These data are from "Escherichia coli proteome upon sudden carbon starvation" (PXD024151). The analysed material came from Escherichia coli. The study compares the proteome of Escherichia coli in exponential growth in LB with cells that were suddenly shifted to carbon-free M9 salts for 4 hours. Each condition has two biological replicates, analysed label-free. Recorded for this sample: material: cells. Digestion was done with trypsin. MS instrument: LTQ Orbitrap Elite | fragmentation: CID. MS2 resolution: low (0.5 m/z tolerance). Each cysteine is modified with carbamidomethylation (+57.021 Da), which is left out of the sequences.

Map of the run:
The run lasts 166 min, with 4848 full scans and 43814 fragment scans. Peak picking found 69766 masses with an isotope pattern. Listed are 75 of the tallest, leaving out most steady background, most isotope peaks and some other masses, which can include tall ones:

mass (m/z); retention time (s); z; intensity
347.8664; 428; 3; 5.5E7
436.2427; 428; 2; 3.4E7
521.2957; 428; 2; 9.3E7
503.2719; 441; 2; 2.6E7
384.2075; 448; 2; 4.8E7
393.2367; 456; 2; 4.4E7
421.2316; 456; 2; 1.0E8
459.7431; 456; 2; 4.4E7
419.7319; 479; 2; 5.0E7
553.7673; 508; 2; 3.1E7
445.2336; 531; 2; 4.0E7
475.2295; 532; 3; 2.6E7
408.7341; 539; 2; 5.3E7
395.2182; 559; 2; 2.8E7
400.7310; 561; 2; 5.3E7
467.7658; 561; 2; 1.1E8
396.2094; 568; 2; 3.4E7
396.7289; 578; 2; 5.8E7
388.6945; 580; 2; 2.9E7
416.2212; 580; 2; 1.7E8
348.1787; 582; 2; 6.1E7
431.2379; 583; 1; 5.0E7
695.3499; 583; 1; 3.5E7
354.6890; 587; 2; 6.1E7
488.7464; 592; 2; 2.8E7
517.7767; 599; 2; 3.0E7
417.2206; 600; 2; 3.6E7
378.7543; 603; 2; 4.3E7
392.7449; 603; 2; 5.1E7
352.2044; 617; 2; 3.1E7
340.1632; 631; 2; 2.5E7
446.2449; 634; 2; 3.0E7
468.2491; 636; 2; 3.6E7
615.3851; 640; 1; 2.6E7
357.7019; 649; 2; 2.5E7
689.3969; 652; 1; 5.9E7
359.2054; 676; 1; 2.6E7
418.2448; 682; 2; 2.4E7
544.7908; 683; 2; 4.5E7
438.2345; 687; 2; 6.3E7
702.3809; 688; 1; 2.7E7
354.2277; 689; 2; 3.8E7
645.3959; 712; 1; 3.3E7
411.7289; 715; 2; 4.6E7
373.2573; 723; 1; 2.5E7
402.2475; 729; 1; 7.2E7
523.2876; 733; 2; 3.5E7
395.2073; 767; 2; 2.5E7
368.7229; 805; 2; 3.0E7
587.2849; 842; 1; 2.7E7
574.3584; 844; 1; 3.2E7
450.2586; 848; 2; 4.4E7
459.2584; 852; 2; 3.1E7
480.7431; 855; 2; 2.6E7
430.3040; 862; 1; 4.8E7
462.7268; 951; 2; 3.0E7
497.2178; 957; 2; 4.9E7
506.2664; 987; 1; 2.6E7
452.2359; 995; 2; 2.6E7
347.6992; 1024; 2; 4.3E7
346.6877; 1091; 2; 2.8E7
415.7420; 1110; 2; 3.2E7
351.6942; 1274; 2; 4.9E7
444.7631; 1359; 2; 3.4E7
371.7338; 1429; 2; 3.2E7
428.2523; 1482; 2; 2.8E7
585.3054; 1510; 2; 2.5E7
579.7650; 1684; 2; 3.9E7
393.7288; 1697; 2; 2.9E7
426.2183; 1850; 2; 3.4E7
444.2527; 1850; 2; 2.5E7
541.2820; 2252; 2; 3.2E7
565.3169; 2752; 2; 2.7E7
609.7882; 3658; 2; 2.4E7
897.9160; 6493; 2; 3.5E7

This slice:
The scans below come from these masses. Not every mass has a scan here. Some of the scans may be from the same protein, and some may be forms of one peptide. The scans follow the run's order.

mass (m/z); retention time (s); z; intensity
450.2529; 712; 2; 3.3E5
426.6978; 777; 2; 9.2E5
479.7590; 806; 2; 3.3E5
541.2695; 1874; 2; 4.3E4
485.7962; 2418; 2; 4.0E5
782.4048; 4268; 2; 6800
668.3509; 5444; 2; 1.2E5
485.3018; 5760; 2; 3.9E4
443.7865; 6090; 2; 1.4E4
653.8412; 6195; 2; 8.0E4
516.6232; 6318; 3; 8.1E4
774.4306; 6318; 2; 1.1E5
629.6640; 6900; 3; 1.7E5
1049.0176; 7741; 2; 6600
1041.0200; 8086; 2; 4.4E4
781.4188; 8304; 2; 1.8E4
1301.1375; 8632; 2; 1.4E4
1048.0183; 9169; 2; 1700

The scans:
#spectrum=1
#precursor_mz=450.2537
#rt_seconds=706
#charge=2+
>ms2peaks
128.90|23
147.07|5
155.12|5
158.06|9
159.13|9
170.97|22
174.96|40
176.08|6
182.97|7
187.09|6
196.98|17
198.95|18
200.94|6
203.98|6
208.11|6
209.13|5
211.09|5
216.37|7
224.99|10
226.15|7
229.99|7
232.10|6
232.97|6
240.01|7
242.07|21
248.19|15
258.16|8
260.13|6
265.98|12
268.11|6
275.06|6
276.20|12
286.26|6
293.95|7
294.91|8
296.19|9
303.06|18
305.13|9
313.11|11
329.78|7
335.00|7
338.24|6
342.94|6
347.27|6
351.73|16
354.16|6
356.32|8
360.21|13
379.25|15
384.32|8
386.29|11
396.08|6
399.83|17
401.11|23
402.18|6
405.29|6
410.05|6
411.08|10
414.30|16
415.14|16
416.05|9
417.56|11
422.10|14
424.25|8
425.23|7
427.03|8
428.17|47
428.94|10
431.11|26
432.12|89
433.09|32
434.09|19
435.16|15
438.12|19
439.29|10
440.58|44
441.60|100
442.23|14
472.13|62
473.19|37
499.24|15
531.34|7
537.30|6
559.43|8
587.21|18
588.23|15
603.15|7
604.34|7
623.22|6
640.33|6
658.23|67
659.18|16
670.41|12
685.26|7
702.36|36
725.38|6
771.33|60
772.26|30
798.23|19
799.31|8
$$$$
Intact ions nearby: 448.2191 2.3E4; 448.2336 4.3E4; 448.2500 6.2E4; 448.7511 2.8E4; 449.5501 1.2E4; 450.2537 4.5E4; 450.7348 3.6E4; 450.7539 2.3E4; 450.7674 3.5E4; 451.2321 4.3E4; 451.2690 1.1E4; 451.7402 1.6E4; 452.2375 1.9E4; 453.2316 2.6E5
Peptide call: KLADAPER
Confidence: very strong
Protein: 3',5'-cyclic adenosine monophosphate phosphodiesterase CpdA (cpdA, P0AEW5)
Fragment assignments: 441.60 = prec-H2O++, 658.23 = y6, 472.13 = y4, 771.33 = y7, 428.17 = b4, 174.96 = y1, 772.26 = y7 isotope, 401.11 = y3, 242.07 = b2, 587.21 = y5, 659.18 = y6 isotope, 499.24 = b5, 386.29 = y7++, 313.11 = b3, 224.99 = b2-NH3, 296.19 = b3-NH3, 158.06 = y1-NH3, 402.18 = y3 isotope, 725.38 = b7

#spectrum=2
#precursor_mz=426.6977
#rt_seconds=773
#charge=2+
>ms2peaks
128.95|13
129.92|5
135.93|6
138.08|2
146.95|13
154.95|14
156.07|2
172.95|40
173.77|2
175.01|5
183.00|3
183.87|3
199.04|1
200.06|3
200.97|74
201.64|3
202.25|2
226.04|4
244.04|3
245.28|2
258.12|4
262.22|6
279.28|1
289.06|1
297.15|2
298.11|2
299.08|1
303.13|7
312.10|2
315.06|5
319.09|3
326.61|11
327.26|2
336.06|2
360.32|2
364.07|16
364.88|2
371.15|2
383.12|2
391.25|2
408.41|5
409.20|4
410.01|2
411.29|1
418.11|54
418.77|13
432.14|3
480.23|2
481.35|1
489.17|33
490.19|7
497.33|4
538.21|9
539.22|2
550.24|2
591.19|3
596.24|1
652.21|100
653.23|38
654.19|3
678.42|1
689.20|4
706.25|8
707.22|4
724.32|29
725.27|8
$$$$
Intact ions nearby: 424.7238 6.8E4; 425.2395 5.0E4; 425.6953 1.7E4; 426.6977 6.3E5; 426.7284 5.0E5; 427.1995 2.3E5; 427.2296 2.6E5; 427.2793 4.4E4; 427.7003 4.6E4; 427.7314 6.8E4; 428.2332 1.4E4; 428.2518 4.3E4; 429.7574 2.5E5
Peptide call: AEYGEQR
Confidence: very strong
Protein: Protein FdhE (fdhE, P13024)
Fragment assignments: 652.21 = y5, 200.97 = b2, 172.95 = a2, 653.23 = y5 isotope, 489.17 = y4, 364.07 = b3, 326.61 = y5++, 303.13 = y2, 490.19 = y4 isotope, 135.93 = imm Y, 175.01 = y1, 183.00 = b2-H2O, 432.14 = y3, 550.24 = b5, 364.88 = b3 isotope

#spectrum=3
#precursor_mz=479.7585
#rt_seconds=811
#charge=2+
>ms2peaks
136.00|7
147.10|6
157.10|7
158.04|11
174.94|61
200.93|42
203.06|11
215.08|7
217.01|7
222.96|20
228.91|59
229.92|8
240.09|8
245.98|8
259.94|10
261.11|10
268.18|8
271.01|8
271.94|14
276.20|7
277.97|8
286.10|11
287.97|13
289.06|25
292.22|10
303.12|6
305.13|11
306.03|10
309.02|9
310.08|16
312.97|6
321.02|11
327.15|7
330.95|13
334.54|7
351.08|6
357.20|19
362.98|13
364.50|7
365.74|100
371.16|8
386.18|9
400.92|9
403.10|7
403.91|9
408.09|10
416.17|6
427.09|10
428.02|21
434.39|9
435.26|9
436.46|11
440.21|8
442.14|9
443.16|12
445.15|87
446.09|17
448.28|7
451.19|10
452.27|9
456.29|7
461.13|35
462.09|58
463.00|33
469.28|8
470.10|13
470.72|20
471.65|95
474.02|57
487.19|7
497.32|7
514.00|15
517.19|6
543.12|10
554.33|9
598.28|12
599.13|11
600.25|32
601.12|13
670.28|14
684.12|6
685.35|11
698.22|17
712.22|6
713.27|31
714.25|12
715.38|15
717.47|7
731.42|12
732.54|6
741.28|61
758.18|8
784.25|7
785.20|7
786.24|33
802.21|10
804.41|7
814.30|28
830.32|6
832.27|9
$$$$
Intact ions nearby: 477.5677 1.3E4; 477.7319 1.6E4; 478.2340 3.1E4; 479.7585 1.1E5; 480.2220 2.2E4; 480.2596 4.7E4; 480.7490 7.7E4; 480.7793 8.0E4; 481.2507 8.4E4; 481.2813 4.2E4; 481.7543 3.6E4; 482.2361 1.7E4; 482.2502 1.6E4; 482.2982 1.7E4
Peptide call: VEIGDRNR
Confidence: strong
Protein: Acyl-[acyl-carrier-protein]--UDP-N-acetylglucosamine O-acyltransferase (lpxA, Q8X8X8)
Fragment assignments: 365.74 = y6++, 445.15 = y3, 174.94 = y1, 228.91 = b2, 200.93 = a2, 289.06 = y2, 470.72 = prec-H2O++, 446.09 = y3 isotope, 514.00 = b5, 670.28 = b6, 427.09 = y3-H2O, 309.02 = y5++, 271.01 = y2-H2O, 784.25 = b7, 712.22 = y6-H2O

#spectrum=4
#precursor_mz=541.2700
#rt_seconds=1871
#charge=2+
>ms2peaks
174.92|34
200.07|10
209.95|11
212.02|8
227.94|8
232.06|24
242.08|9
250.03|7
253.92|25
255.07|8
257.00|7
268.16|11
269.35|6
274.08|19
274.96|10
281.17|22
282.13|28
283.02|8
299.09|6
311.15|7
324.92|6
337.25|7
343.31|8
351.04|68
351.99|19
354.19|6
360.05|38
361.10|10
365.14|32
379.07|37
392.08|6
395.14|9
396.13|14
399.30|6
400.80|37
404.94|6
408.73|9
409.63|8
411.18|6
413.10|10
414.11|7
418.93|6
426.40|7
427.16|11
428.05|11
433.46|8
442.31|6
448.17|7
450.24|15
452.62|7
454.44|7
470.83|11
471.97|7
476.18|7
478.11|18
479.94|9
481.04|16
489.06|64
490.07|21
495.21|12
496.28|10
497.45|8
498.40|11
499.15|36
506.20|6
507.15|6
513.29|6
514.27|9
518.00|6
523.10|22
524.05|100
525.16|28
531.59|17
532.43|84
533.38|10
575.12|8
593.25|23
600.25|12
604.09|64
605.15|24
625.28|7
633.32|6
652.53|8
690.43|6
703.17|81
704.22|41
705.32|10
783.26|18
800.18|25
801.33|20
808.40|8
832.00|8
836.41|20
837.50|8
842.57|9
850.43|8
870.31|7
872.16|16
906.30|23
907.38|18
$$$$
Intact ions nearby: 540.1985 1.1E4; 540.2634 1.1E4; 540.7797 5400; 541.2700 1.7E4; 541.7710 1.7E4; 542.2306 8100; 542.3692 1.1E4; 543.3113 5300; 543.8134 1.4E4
Peptide call: LN(-nh3)APVDEQGR
Confidence: weak
Protein: Phosphate acetyltransferase (pta, P0A9M8), if the peptide is right
Fragment assignments: 532.43 = prec-H2O++, 703.17 = y6, 351.04 = a4, 604.09 = y5, 489.06 = y4, 704.22 = y6 isotope, 360.05 = y3, 379.07 = b4, 400.80 = y7++, 174.92 = y1, 282.13 = b3, 253.92 = a3, 800.18 = y7, 232.06 = y2, 605.15 = y5 isotope, 490.07 = y4 isotope, 783.26 = y7-NH3, 478.11 = b5, 575.12 = b6-H2O

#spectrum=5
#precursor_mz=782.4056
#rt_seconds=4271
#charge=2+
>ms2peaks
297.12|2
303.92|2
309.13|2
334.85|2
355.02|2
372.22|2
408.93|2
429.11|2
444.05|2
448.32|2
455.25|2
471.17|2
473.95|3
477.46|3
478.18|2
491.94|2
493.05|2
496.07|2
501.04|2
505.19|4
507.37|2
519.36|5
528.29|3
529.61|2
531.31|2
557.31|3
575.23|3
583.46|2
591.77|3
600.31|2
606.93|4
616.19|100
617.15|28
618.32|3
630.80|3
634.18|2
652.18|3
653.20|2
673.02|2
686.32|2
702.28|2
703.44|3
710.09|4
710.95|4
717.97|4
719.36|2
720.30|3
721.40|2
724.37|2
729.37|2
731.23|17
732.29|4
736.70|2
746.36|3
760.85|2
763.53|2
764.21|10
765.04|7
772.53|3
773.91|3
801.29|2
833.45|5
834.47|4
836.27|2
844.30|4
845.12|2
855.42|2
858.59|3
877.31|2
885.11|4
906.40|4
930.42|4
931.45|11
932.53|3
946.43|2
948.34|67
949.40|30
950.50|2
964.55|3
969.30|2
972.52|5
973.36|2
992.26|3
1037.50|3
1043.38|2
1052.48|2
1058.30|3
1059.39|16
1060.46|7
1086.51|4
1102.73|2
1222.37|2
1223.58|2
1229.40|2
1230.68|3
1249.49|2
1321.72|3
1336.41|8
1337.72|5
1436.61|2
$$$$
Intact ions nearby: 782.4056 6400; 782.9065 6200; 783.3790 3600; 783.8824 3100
Peptide call: KVNYSQIDPALCR
Confidence: very strong
Protein: ATP-dependent RNA helicase HrpA (hrpA, P43329)
Fragment assignments: 616.19 = y5, 948.34 = b8, 949.40 = b8 isotope, 617.15 = y5 isotope, 731.23 = y6, 1059.39 = y9, 931.45 = b8-NH3, 1336.41 = y11, 1060.46 = y9 isotope, 833.45 = b7, 844.30 = y7, 505.19 = b4, 732.29 = y6 isotope, 930.42 = b8-H2O, 932.53 = b8-NH3 isotope, 720.30 = b6, 575.23 = b5-NH3, 845.12 = y7 isotope, 702.28 = b6-H2O

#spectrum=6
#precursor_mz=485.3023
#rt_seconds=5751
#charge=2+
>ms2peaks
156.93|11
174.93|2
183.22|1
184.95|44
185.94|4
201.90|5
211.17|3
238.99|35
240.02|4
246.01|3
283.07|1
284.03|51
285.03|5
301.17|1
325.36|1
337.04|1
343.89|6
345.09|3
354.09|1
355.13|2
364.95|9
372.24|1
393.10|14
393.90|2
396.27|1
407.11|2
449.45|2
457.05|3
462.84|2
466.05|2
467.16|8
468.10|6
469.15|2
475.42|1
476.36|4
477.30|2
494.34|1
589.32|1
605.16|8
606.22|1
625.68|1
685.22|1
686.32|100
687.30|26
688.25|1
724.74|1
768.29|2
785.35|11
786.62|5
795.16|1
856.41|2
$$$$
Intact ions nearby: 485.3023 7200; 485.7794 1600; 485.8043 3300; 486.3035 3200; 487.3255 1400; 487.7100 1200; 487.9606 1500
Peptide call: IAVPLMVAR
Confidence: very strong
Protein: Peptidoglycan glycosyltransferase MrdB (mrdB, P0ABG8)
Fragment assignments: 686.32 = y6, 284.03 = b3, 184.95 = b2, 238.99 = y4++, 687.30 = y6 isotope, 393.10 = y7++, 785.35 = y7, 156.93 = a2 or y1-H2O, 345.09 = y3, 246.01 = y2, 768.29 = y7-NH3, 174.93 = y1, 856.41 = y8

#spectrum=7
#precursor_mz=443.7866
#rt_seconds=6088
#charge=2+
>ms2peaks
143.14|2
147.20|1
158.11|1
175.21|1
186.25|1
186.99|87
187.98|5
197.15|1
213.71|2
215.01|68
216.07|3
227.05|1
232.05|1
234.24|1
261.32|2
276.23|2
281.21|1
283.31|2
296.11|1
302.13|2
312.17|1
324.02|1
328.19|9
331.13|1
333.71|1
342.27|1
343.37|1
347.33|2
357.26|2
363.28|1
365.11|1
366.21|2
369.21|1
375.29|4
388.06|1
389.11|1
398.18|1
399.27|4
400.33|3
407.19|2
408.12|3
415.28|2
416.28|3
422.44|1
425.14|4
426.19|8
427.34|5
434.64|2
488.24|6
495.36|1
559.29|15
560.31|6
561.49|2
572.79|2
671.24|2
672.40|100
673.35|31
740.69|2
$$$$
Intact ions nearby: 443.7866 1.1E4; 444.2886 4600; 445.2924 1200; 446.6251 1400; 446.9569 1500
Peptide call: TLLALVEK
Confidence: very strong
Protein: Ribonuclease D (rnd, P09155)
Fragment assignments: 672.40 = y6, 186.99 = a2, 215.01 = b2, 673.35 = y6 isotope, 559.29 = y5, 328.19 = b3, 488.24 = y4, 560.31 = y5 isotope, 375.29 = y3, 399.27 = b4

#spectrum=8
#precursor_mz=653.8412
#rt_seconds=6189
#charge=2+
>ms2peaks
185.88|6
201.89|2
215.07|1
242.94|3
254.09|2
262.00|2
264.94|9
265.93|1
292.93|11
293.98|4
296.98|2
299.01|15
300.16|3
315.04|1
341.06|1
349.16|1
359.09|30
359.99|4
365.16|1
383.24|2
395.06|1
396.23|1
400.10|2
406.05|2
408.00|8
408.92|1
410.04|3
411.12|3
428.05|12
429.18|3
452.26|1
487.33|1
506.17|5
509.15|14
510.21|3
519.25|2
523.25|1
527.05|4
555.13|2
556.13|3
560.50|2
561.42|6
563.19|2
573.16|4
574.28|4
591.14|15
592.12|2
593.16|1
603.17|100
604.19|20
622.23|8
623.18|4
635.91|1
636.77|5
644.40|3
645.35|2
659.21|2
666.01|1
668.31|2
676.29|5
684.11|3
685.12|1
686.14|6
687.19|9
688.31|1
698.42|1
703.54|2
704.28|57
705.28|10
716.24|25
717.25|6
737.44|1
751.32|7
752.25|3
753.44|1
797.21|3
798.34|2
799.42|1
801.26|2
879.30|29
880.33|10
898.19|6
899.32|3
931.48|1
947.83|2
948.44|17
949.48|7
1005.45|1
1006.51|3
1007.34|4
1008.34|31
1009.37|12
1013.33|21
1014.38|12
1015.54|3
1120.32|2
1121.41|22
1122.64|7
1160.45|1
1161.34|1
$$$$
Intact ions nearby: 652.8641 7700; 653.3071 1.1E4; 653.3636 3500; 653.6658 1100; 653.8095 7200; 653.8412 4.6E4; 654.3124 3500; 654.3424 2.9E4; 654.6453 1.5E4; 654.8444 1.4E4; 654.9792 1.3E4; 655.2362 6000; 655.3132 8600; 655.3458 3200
Peptide call: GQIEYIPFPDK
Confidence: very strong
Protein: ADP-L-glycero-D-manno-heptose-6-epimerase (hldD, P67911)
Fragment assignments: 603.17 = y5, 704.28 = b6, 1008.34 = y8, 359.09 = y3, 879.30 = y7, 716.24 = y6, 1121.41 = y9, 604.19 = y5 isotope, 948.44 = b8, 299.01 = b3, 591.14 = b5, 1009.37 = y8 isotope, 428.05 = b4, 880.33 = y7 isotope, 705.28 = b6 isotope, 687.19 = b6-NH3, 949.48 = b8 isotope, 185.88 = b2, 686.14 = b6-H2O, 717.25 = y6 isotope, 506.17 = y4, 573.16 = b5-H2O, 359.99 = y3 isotope, 410.04 = b4-H2O, 429.18 = b4 isotope, 801.26 = b7, 262.00 = y2, 592.12 = b5 isotope, 688.31 = b6-NH3 isotope

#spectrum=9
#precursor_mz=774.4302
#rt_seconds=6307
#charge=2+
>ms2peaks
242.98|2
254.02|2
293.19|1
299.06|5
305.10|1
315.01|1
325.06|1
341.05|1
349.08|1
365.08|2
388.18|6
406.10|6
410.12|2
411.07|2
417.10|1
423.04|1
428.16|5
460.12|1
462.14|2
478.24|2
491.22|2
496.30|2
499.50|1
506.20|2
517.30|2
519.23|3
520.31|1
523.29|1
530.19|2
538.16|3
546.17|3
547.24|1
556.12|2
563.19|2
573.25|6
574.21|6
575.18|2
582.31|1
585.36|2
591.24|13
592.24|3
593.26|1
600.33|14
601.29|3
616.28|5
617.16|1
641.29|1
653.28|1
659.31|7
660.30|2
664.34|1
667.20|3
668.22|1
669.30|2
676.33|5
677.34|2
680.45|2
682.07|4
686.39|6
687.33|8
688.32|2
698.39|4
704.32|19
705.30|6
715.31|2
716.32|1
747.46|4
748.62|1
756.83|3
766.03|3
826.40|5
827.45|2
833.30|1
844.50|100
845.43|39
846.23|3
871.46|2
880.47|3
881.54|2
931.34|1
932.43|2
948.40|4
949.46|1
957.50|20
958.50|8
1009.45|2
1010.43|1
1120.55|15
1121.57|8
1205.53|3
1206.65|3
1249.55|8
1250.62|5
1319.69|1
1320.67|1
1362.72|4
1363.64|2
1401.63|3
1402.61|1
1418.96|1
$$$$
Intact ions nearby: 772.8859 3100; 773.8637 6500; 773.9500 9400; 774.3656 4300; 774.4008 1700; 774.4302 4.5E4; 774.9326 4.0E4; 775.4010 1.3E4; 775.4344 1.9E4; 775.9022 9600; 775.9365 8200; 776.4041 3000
Relative to scan 8, this peptide measures about 241.18 Da heavier. Shared peaks include that scan's b3, b4, b5, b6 and b8. Shifted by that mass: that scan's y3 to 600.33 (y5 here), y4 to 747.46 (y6 here), y5 to 844.50 (y7 here), y6 to 957.50 (y8 here), y7 to 1120.55 (y9 here).
Peptide call: GQIEYIPFPDKLK
Confidence: very strong
Protein: ADP-L-glycero-D-manno-heptose-6-epimerase (hldD, P67911)
Fragment assignments: 844.50 = y7, 845.43 = y7 isotope, 957.50 = y8, 704.32 = b6, 1120.55 = y9, 600.33 = y5, 591.24 = b5, 1249.55 = y10, 687.33 = b6-NH3, 958.50 = y8 isotope, 1121.57 = y9 isotope, 574.21 = b5-NH3, 573.25 = b5-H2O, 388.18 = y3, 686.39 = b6-H2O, 705.30 = b6 isotope, 826.40 = y7-H2O, 676.33 = a6, 1250.62 = y10 isotope, 299.06 = b3, 428.16 = b4, 948.40 = b8, 747.46 = y6, 1362.72 = y11, 1401.63 = b12, 592.24 = b5 isotope, 601.29 = y5 isotope, 1363.64 = y11 isotope, 563.19 = a5, 411.07 = b4-NH3, 688.32 = b6-NH3 isotope, 575.18 = b5-NH3 isotope, 949.46 = b8 isotope, 748.62 = y6 isotope, 1402.61 = b12 isotope

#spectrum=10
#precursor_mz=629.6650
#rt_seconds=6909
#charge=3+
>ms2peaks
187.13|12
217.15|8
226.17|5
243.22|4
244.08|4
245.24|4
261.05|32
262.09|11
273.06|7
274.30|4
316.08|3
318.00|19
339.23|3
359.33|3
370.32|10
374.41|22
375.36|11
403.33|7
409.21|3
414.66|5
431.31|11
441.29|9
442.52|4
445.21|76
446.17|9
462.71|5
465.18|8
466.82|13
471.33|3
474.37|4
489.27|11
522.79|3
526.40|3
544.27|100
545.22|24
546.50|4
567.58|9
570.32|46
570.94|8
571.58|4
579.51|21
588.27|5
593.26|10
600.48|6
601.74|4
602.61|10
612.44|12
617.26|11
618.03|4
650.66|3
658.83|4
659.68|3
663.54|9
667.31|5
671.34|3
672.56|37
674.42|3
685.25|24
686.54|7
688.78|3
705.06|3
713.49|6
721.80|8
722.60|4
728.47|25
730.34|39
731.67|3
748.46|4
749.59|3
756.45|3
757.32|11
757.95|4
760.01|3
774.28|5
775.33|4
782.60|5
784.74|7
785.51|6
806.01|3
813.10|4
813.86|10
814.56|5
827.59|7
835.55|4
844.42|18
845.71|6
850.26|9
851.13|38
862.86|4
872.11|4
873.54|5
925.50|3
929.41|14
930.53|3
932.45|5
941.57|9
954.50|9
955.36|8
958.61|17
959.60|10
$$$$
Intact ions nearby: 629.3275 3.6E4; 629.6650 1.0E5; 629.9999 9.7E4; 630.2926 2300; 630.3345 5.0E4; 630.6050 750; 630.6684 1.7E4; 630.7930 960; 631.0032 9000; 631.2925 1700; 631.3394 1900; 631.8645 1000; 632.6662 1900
Peptide call: TDTWLQSLLVWSPGQR
Confidence: very weak
Other possibilities: SVMIDASHLPFAQNISR isolated at M+1 - very weak
Protein: Protein TraX (traX, P22709), if the peptide is right
Fragment assignments (first sequence): 544.27 = y5, 570.32 = b10-H2O++, 730.34 = y6, 672.56 = b11++, 545.22 = y5 isotope, 579.51 = b10++, 318.00 = b3, 617.26 = b5, 663.54 = b11-H2O++, 217.15 = b2

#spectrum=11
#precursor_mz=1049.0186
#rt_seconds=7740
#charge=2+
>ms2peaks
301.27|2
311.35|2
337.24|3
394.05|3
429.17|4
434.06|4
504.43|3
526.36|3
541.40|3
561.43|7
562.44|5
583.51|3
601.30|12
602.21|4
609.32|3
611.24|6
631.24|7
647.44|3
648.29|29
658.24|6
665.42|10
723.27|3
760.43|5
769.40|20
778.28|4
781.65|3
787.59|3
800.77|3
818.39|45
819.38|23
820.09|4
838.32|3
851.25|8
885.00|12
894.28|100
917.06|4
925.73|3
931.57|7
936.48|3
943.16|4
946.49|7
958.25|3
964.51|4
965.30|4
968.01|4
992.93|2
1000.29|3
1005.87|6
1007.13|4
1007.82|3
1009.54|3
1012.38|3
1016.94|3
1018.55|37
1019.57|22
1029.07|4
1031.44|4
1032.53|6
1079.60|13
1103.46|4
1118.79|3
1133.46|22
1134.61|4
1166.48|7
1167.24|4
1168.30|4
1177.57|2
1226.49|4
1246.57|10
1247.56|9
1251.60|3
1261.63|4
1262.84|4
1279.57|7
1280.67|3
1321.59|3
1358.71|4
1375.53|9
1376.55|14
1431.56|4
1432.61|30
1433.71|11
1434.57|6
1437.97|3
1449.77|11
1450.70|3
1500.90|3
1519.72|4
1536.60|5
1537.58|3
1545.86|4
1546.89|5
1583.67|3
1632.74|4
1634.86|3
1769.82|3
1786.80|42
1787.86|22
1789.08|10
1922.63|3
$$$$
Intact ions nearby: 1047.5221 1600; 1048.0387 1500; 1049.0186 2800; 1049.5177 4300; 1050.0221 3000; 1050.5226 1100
Peptide call: YM(ox)PGSLGELDSLGLSGSEIR
Confidence: very strong
Protein: Ribonuclease D (rnd, P09155)
Fragment assignments: 894.28 = y18++, 818.39 = y8, 1786.80 = y18, 1018.55 = y10, 1432.61 = y14, 648.29 = y6, 819.38 = y8 isotope, 1019.57 = y10 isotope, 1133.46 = y11, 1787.86 = y18 isotope, 1079.60 = b10, 885.00 = y18-H2O++, 1449.77 = b14, 1433.71 = y14 isotope, 1246.57 = y12, 665.42 = b6, 1375.53 = y13, 1247.56 = y12 isotope, 851.25 = b8, 1279.57 = b12, 631.24 = y6-NH3, 931.57 = y9, 1166.48 = b11, 946.49 = b9-H2O, 561.43 = y5, 1536.60 = b15, 964.51 = b9, 1632.74 = y16, 1431.56 = b14-H2O, 1545.86 = y15, 1358.71 = y13-NH3, 1134.61 = y11 isotope, 1261.63 = b12-H2O, 1769.82 = y18-NH3, 1280.67 = b12 isotope, 936.48 = a9, 504.43 = y4, 1537.58 = b15 isotope, 1450.70 = b14 isotope

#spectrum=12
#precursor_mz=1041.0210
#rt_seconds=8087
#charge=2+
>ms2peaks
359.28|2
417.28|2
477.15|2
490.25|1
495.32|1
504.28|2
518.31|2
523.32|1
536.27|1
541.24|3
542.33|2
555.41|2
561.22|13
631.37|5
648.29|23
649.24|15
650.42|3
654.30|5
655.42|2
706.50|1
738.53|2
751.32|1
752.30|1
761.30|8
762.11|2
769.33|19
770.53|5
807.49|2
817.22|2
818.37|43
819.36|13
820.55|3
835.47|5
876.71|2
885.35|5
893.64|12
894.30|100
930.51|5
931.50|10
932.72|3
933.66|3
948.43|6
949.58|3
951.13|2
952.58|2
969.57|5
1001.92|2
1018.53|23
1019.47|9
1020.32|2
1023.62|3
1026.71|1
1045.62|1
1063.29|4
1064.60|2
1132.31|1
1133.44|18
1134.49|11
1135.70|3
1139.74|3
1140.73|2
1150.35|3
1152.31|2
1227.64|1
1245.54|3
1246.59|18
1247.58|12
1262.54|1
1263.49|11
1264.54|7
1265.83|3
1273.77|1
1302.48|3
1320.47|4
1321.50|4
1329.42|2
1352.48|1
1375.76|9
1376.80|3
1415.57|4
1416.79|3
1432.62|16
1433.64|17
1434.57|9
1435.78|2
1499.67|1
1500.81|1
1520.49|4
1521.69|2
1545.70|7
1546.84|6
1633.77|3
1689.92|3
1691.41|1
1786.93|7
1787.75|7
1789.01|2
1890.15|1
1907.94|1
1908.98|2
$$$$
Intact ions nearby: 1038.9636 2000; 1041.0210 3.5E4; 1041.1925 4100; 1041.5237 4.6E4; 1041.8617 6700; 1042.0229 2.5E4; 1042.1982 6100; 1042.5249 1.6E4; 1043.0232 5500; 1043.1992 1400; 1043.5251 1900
Against scan 11, this peptide measures about 16.00 Da lighter. Recurring here: scan 11's y10, y11, y12, y13, y14, y15, y18 and y18++. Shifted by that mass: scan 11's b6 to 649.24, b9 to 948.43, b10 to 1063.29, b11 to 1150.35, b12 to 1263.49.
Peptide call: YMPGSLGELDSLGLSGSEIR
Confidence: very strong
Protein: Ribonuclease D (rnd, P09155)
Fragment assignments: 894.30 = y18++, 818.37 = y8, 1018.53 = y10, 648.29 = y6, 1246.59 = y12, 1133.44 = y11, 1433.64 = b14, 1432.62 = y14, 649.24 = b6, 819.36 = y8 isotope, 561.22 = y5, 1247.58 = y12 isotope, 1263.49 = b12, 1134.49 = y11 isotope, 931.50 = y9, 1375.76 = y13, 1019.47 = y10 isotope, 1434.57 = b14 isotope, 761.30 = y7, 1787.75 = y18 isotope, 1545.70 = y15, 1786.93 = y18, 1264.54 = b12 isotope, 948.43 = b9, 1546.84 = y15 isotope, 930.51 = b9-H2O, 1063.29 = b10, 1320.47 = b13, 1321.50 = b13 isotope, 650.42 = b6 isotope, 1689.92 = y17, 1302.48 = b13-H2O, 1376.80 = y13 isotope, 1150.35 = b11, 949.58 = b9 isotope, 1245.54 = b12-H2O, 504.28 = y4, 417.28 = y3, 762.11 = y7 isotope

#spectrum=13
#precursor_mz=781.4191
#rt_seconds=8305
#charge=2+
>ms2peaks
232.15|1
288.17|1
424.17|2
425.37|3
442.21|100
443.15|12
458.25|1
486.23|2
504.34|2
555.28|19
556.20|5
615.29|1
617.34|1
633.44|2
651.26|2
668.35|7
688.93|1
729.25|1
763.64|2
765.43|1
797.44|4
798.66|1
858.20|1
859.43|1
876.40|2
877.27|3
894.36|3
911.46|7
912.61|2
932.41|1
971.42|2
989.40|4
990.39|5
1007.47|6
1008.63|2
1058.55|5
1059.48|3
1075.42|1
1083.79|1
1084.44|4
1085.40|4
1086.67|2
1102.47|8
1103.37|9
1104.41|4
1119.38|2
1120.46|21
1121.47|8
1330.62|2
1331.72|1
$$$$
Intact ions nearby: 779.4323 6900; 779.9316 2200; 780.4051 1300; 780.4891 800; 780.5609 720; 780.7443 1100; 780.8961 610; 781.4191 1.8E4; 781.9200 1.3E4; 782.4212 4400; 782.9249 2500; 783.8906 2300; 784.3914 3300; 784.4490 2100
Peptide call: STSDLFNEIIPLGR
Confidence: very strong
Protein: Multiple antibiotic resistance protein MarR (marR, P27245)
Fragment assignments: 442.21 = y4, 1120.46 = b10, 555.28 = y5, 443.15 = y4 isotope, 1103.37 = b10-NH3, 1102.47 = b10-H2O, 1121.47 = b10 isotope, 668.35 = y6, 911.46 = y8, 1007.47 = b9, 990.39 = b9-NH3, 1058.55 = y9, 556.20 = y5 isotope, 989.40 = b9-H2O, 797.44 = y7, 1104.41 = b10-NH3 isotope, 894.36 = b8, 1059.48 = y9 isotope, 877.27 = b8-NH3, 876.40 = b8-H2O, 912.61 = y8 isotope, 651.26 = b6, 424.17 = y4-H2O, 1008.63 = b9 isotope, 1330.62 = b12, 1331.72 = b12 isotope

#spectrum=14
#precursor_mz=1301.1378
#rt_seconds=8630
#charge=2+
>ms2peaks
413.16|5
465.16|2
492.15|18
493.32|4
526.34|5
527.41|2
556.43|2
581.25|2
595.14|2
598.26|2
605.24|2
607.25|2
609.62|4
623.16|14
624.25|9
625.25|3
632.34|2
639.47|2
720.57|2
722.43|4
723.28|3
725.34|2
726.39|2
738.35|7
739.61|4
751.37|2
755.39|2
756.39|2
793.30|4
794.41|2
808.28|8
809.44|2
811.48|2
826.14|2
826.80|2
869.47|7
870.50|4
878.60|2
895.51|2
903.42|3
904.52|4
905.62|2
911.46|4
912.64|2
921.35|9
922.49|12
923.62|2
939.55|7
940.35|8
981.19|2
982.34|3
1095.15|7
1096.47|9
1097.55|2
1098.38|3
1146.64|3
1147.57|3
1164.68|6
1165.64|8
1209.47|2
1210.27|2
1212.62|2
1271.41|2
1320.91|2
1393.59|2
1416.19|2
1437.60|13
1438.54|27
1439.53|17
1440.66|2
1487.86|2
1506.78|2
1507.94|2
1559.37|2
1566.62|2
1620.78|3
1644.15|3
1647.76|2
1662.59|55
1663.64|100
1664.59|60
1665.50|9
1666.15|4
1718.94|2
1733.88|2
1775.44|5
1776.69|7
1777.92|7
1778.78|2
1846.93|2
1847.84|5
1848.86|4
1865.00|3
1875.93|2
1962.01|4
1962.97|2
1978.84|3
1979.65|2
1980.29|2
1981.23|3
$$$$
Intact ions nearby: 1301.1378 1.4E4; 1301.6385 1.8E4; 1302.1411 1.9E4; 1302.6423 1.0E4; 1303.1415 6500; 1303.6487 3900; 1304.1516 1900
Peptide call: AQTLPEDALPQPMLNLMDMPGYR
Confidence: very strong
Protein: Ribonuclease D (rnd, P09155)
Fragment assignments: 1662.59 = y14, 492.15 = y4, 623.16 = y5 or b6-NH3, 1437.60 = y12, 922.49 = b9-NH3, 921.35 = b9-H2O, 1096.47 = y9, 808.28 = b8-H2O, 869.47 = y7, 939.55 = b9, 1164.68 = b11, 870.50 = y7 isotope, 911.46 = a9, 982.34 = y8, 1978.84 = b18, 1147.57 = b11-NH3, 1146.64 = b11-H2O, 1209.47 = y10, 1979.65 = b18 isotope, 1487.86 = b14-H2O, 1097.55 = y9 isotope, 1210.27 = y10 isotope, 923.62 = b9-NH3 isotope

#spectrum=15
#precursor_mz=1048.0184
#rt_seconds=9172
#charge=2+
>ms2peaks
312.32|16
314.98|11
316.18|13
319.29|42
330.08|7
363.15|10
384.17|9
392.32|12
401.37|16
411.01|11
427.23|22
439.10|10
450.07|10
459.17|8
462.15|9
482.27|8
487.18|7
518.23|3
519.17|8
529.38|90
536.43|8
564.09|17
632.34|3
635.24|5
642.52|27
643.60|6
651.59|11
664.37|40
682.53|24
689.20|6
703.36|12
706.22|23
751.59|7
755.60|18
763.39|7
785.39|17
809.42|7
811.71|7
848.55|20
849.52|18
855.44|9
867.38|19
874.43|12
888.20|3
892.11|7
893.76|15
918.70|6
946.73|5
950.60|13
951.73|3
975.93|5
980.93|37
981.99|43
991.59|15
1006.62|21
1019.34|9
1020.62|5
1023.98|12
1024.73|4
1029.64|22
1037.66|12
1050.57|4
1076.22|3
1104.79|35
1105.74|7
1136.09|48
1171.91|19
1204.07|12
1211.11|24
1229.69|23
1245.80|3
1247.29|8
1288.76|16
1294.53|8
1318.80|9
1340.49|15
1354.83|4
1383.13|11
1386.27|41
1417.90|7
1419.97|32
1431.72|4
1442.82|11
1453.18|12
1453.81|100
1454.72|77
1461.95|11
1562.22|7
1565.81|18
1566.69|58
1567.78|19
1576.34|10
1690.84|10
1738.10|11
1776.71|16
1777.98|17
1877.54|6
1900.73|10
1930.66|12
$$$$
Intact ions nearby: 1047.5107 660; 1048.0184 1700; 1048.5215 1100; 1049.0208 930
Peptide call: (pyro)-QCEYAAADVWYLLPITAK
Confidence: very strong
Protein: Ribonuclease D (rnd, P09155)
Fragment assignments: 1453.81 = b12, 529.38 = y5, 1454.72 = b12 isotope, 1566.69 = b13, 319.29 = y3, 1104.79 = y9, 642.52 = y6, 706.22 = b6, 1567.78 = b13 isotope, 755.60 = y7, 1340.49 = b11, 991.59 = b9, 874.43 = b8-H2O, 384.17 = b3-NH3, 1318.80 = y11, 1105.74 = y9 isotope, 643.60 = y6 isotope, 918.70 = y8, 689.20 = b6-NH3, 635.24 = b5

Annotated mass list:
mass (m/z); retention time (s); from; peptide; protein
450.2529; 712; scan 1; KLADAPER; cpdA
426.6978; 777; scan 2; AEYGEQR; fdhE
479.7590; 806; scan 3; VEIGDRNR; lpxA
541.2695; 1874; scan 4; LN(-nh3)APVDEQGR (uncertain); pta, if the peptide is right
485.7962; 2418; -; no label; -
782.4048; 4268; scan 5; KVNYSQIDPALCR; hrpA
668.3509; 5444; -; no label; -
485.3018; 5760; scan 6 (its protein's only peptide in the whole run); IAVPLMVAR; mrdB (rests on one peptide)
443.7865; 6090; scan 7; TLLALVEK; rnd
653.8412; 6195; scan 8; GQIEYIPFPDK; hldD
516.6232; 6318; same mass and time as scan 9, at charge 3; GQIEYIPFPDKLK; hldD
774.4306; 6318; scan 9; GQIEYIPFPDKLK; hldD
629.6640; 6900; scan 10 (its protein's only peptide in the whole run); TDTWLQSLLVWSPGQR (only a guess); traX, if the peptide is right (rests on one peptide)
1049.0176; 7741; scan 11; YM(ox)PGSLGELDSLGLSGSEIR; rnd
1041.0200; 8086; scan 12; YMPGSLGELDSLGLSGSEIR; rnd
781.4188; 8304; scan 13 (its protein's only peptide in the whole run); STSDLFNEIIPLGR; marR (rests on one peptide)
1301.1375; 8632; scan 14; AQTLPEDALPQPMLNLMDMPGYR; rnd
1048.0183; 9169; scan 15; (pyro)-QCEYAAADVWYLLPITAK; rnd

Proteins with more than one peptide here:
- Scans 7, 11, 12, 14 and 15: 4 peptides of Ribonuclease D (rnd, P09155). These scans cover residues 148-165, 250-269 and 274-304 of its 375 residues.
- Scans 8 and 9: 2 peptides of ADP-L-glycero-D-manno-heptose-6-epimerase (hldD, P67911). These scans cover residues 257-269 of its 310 residues.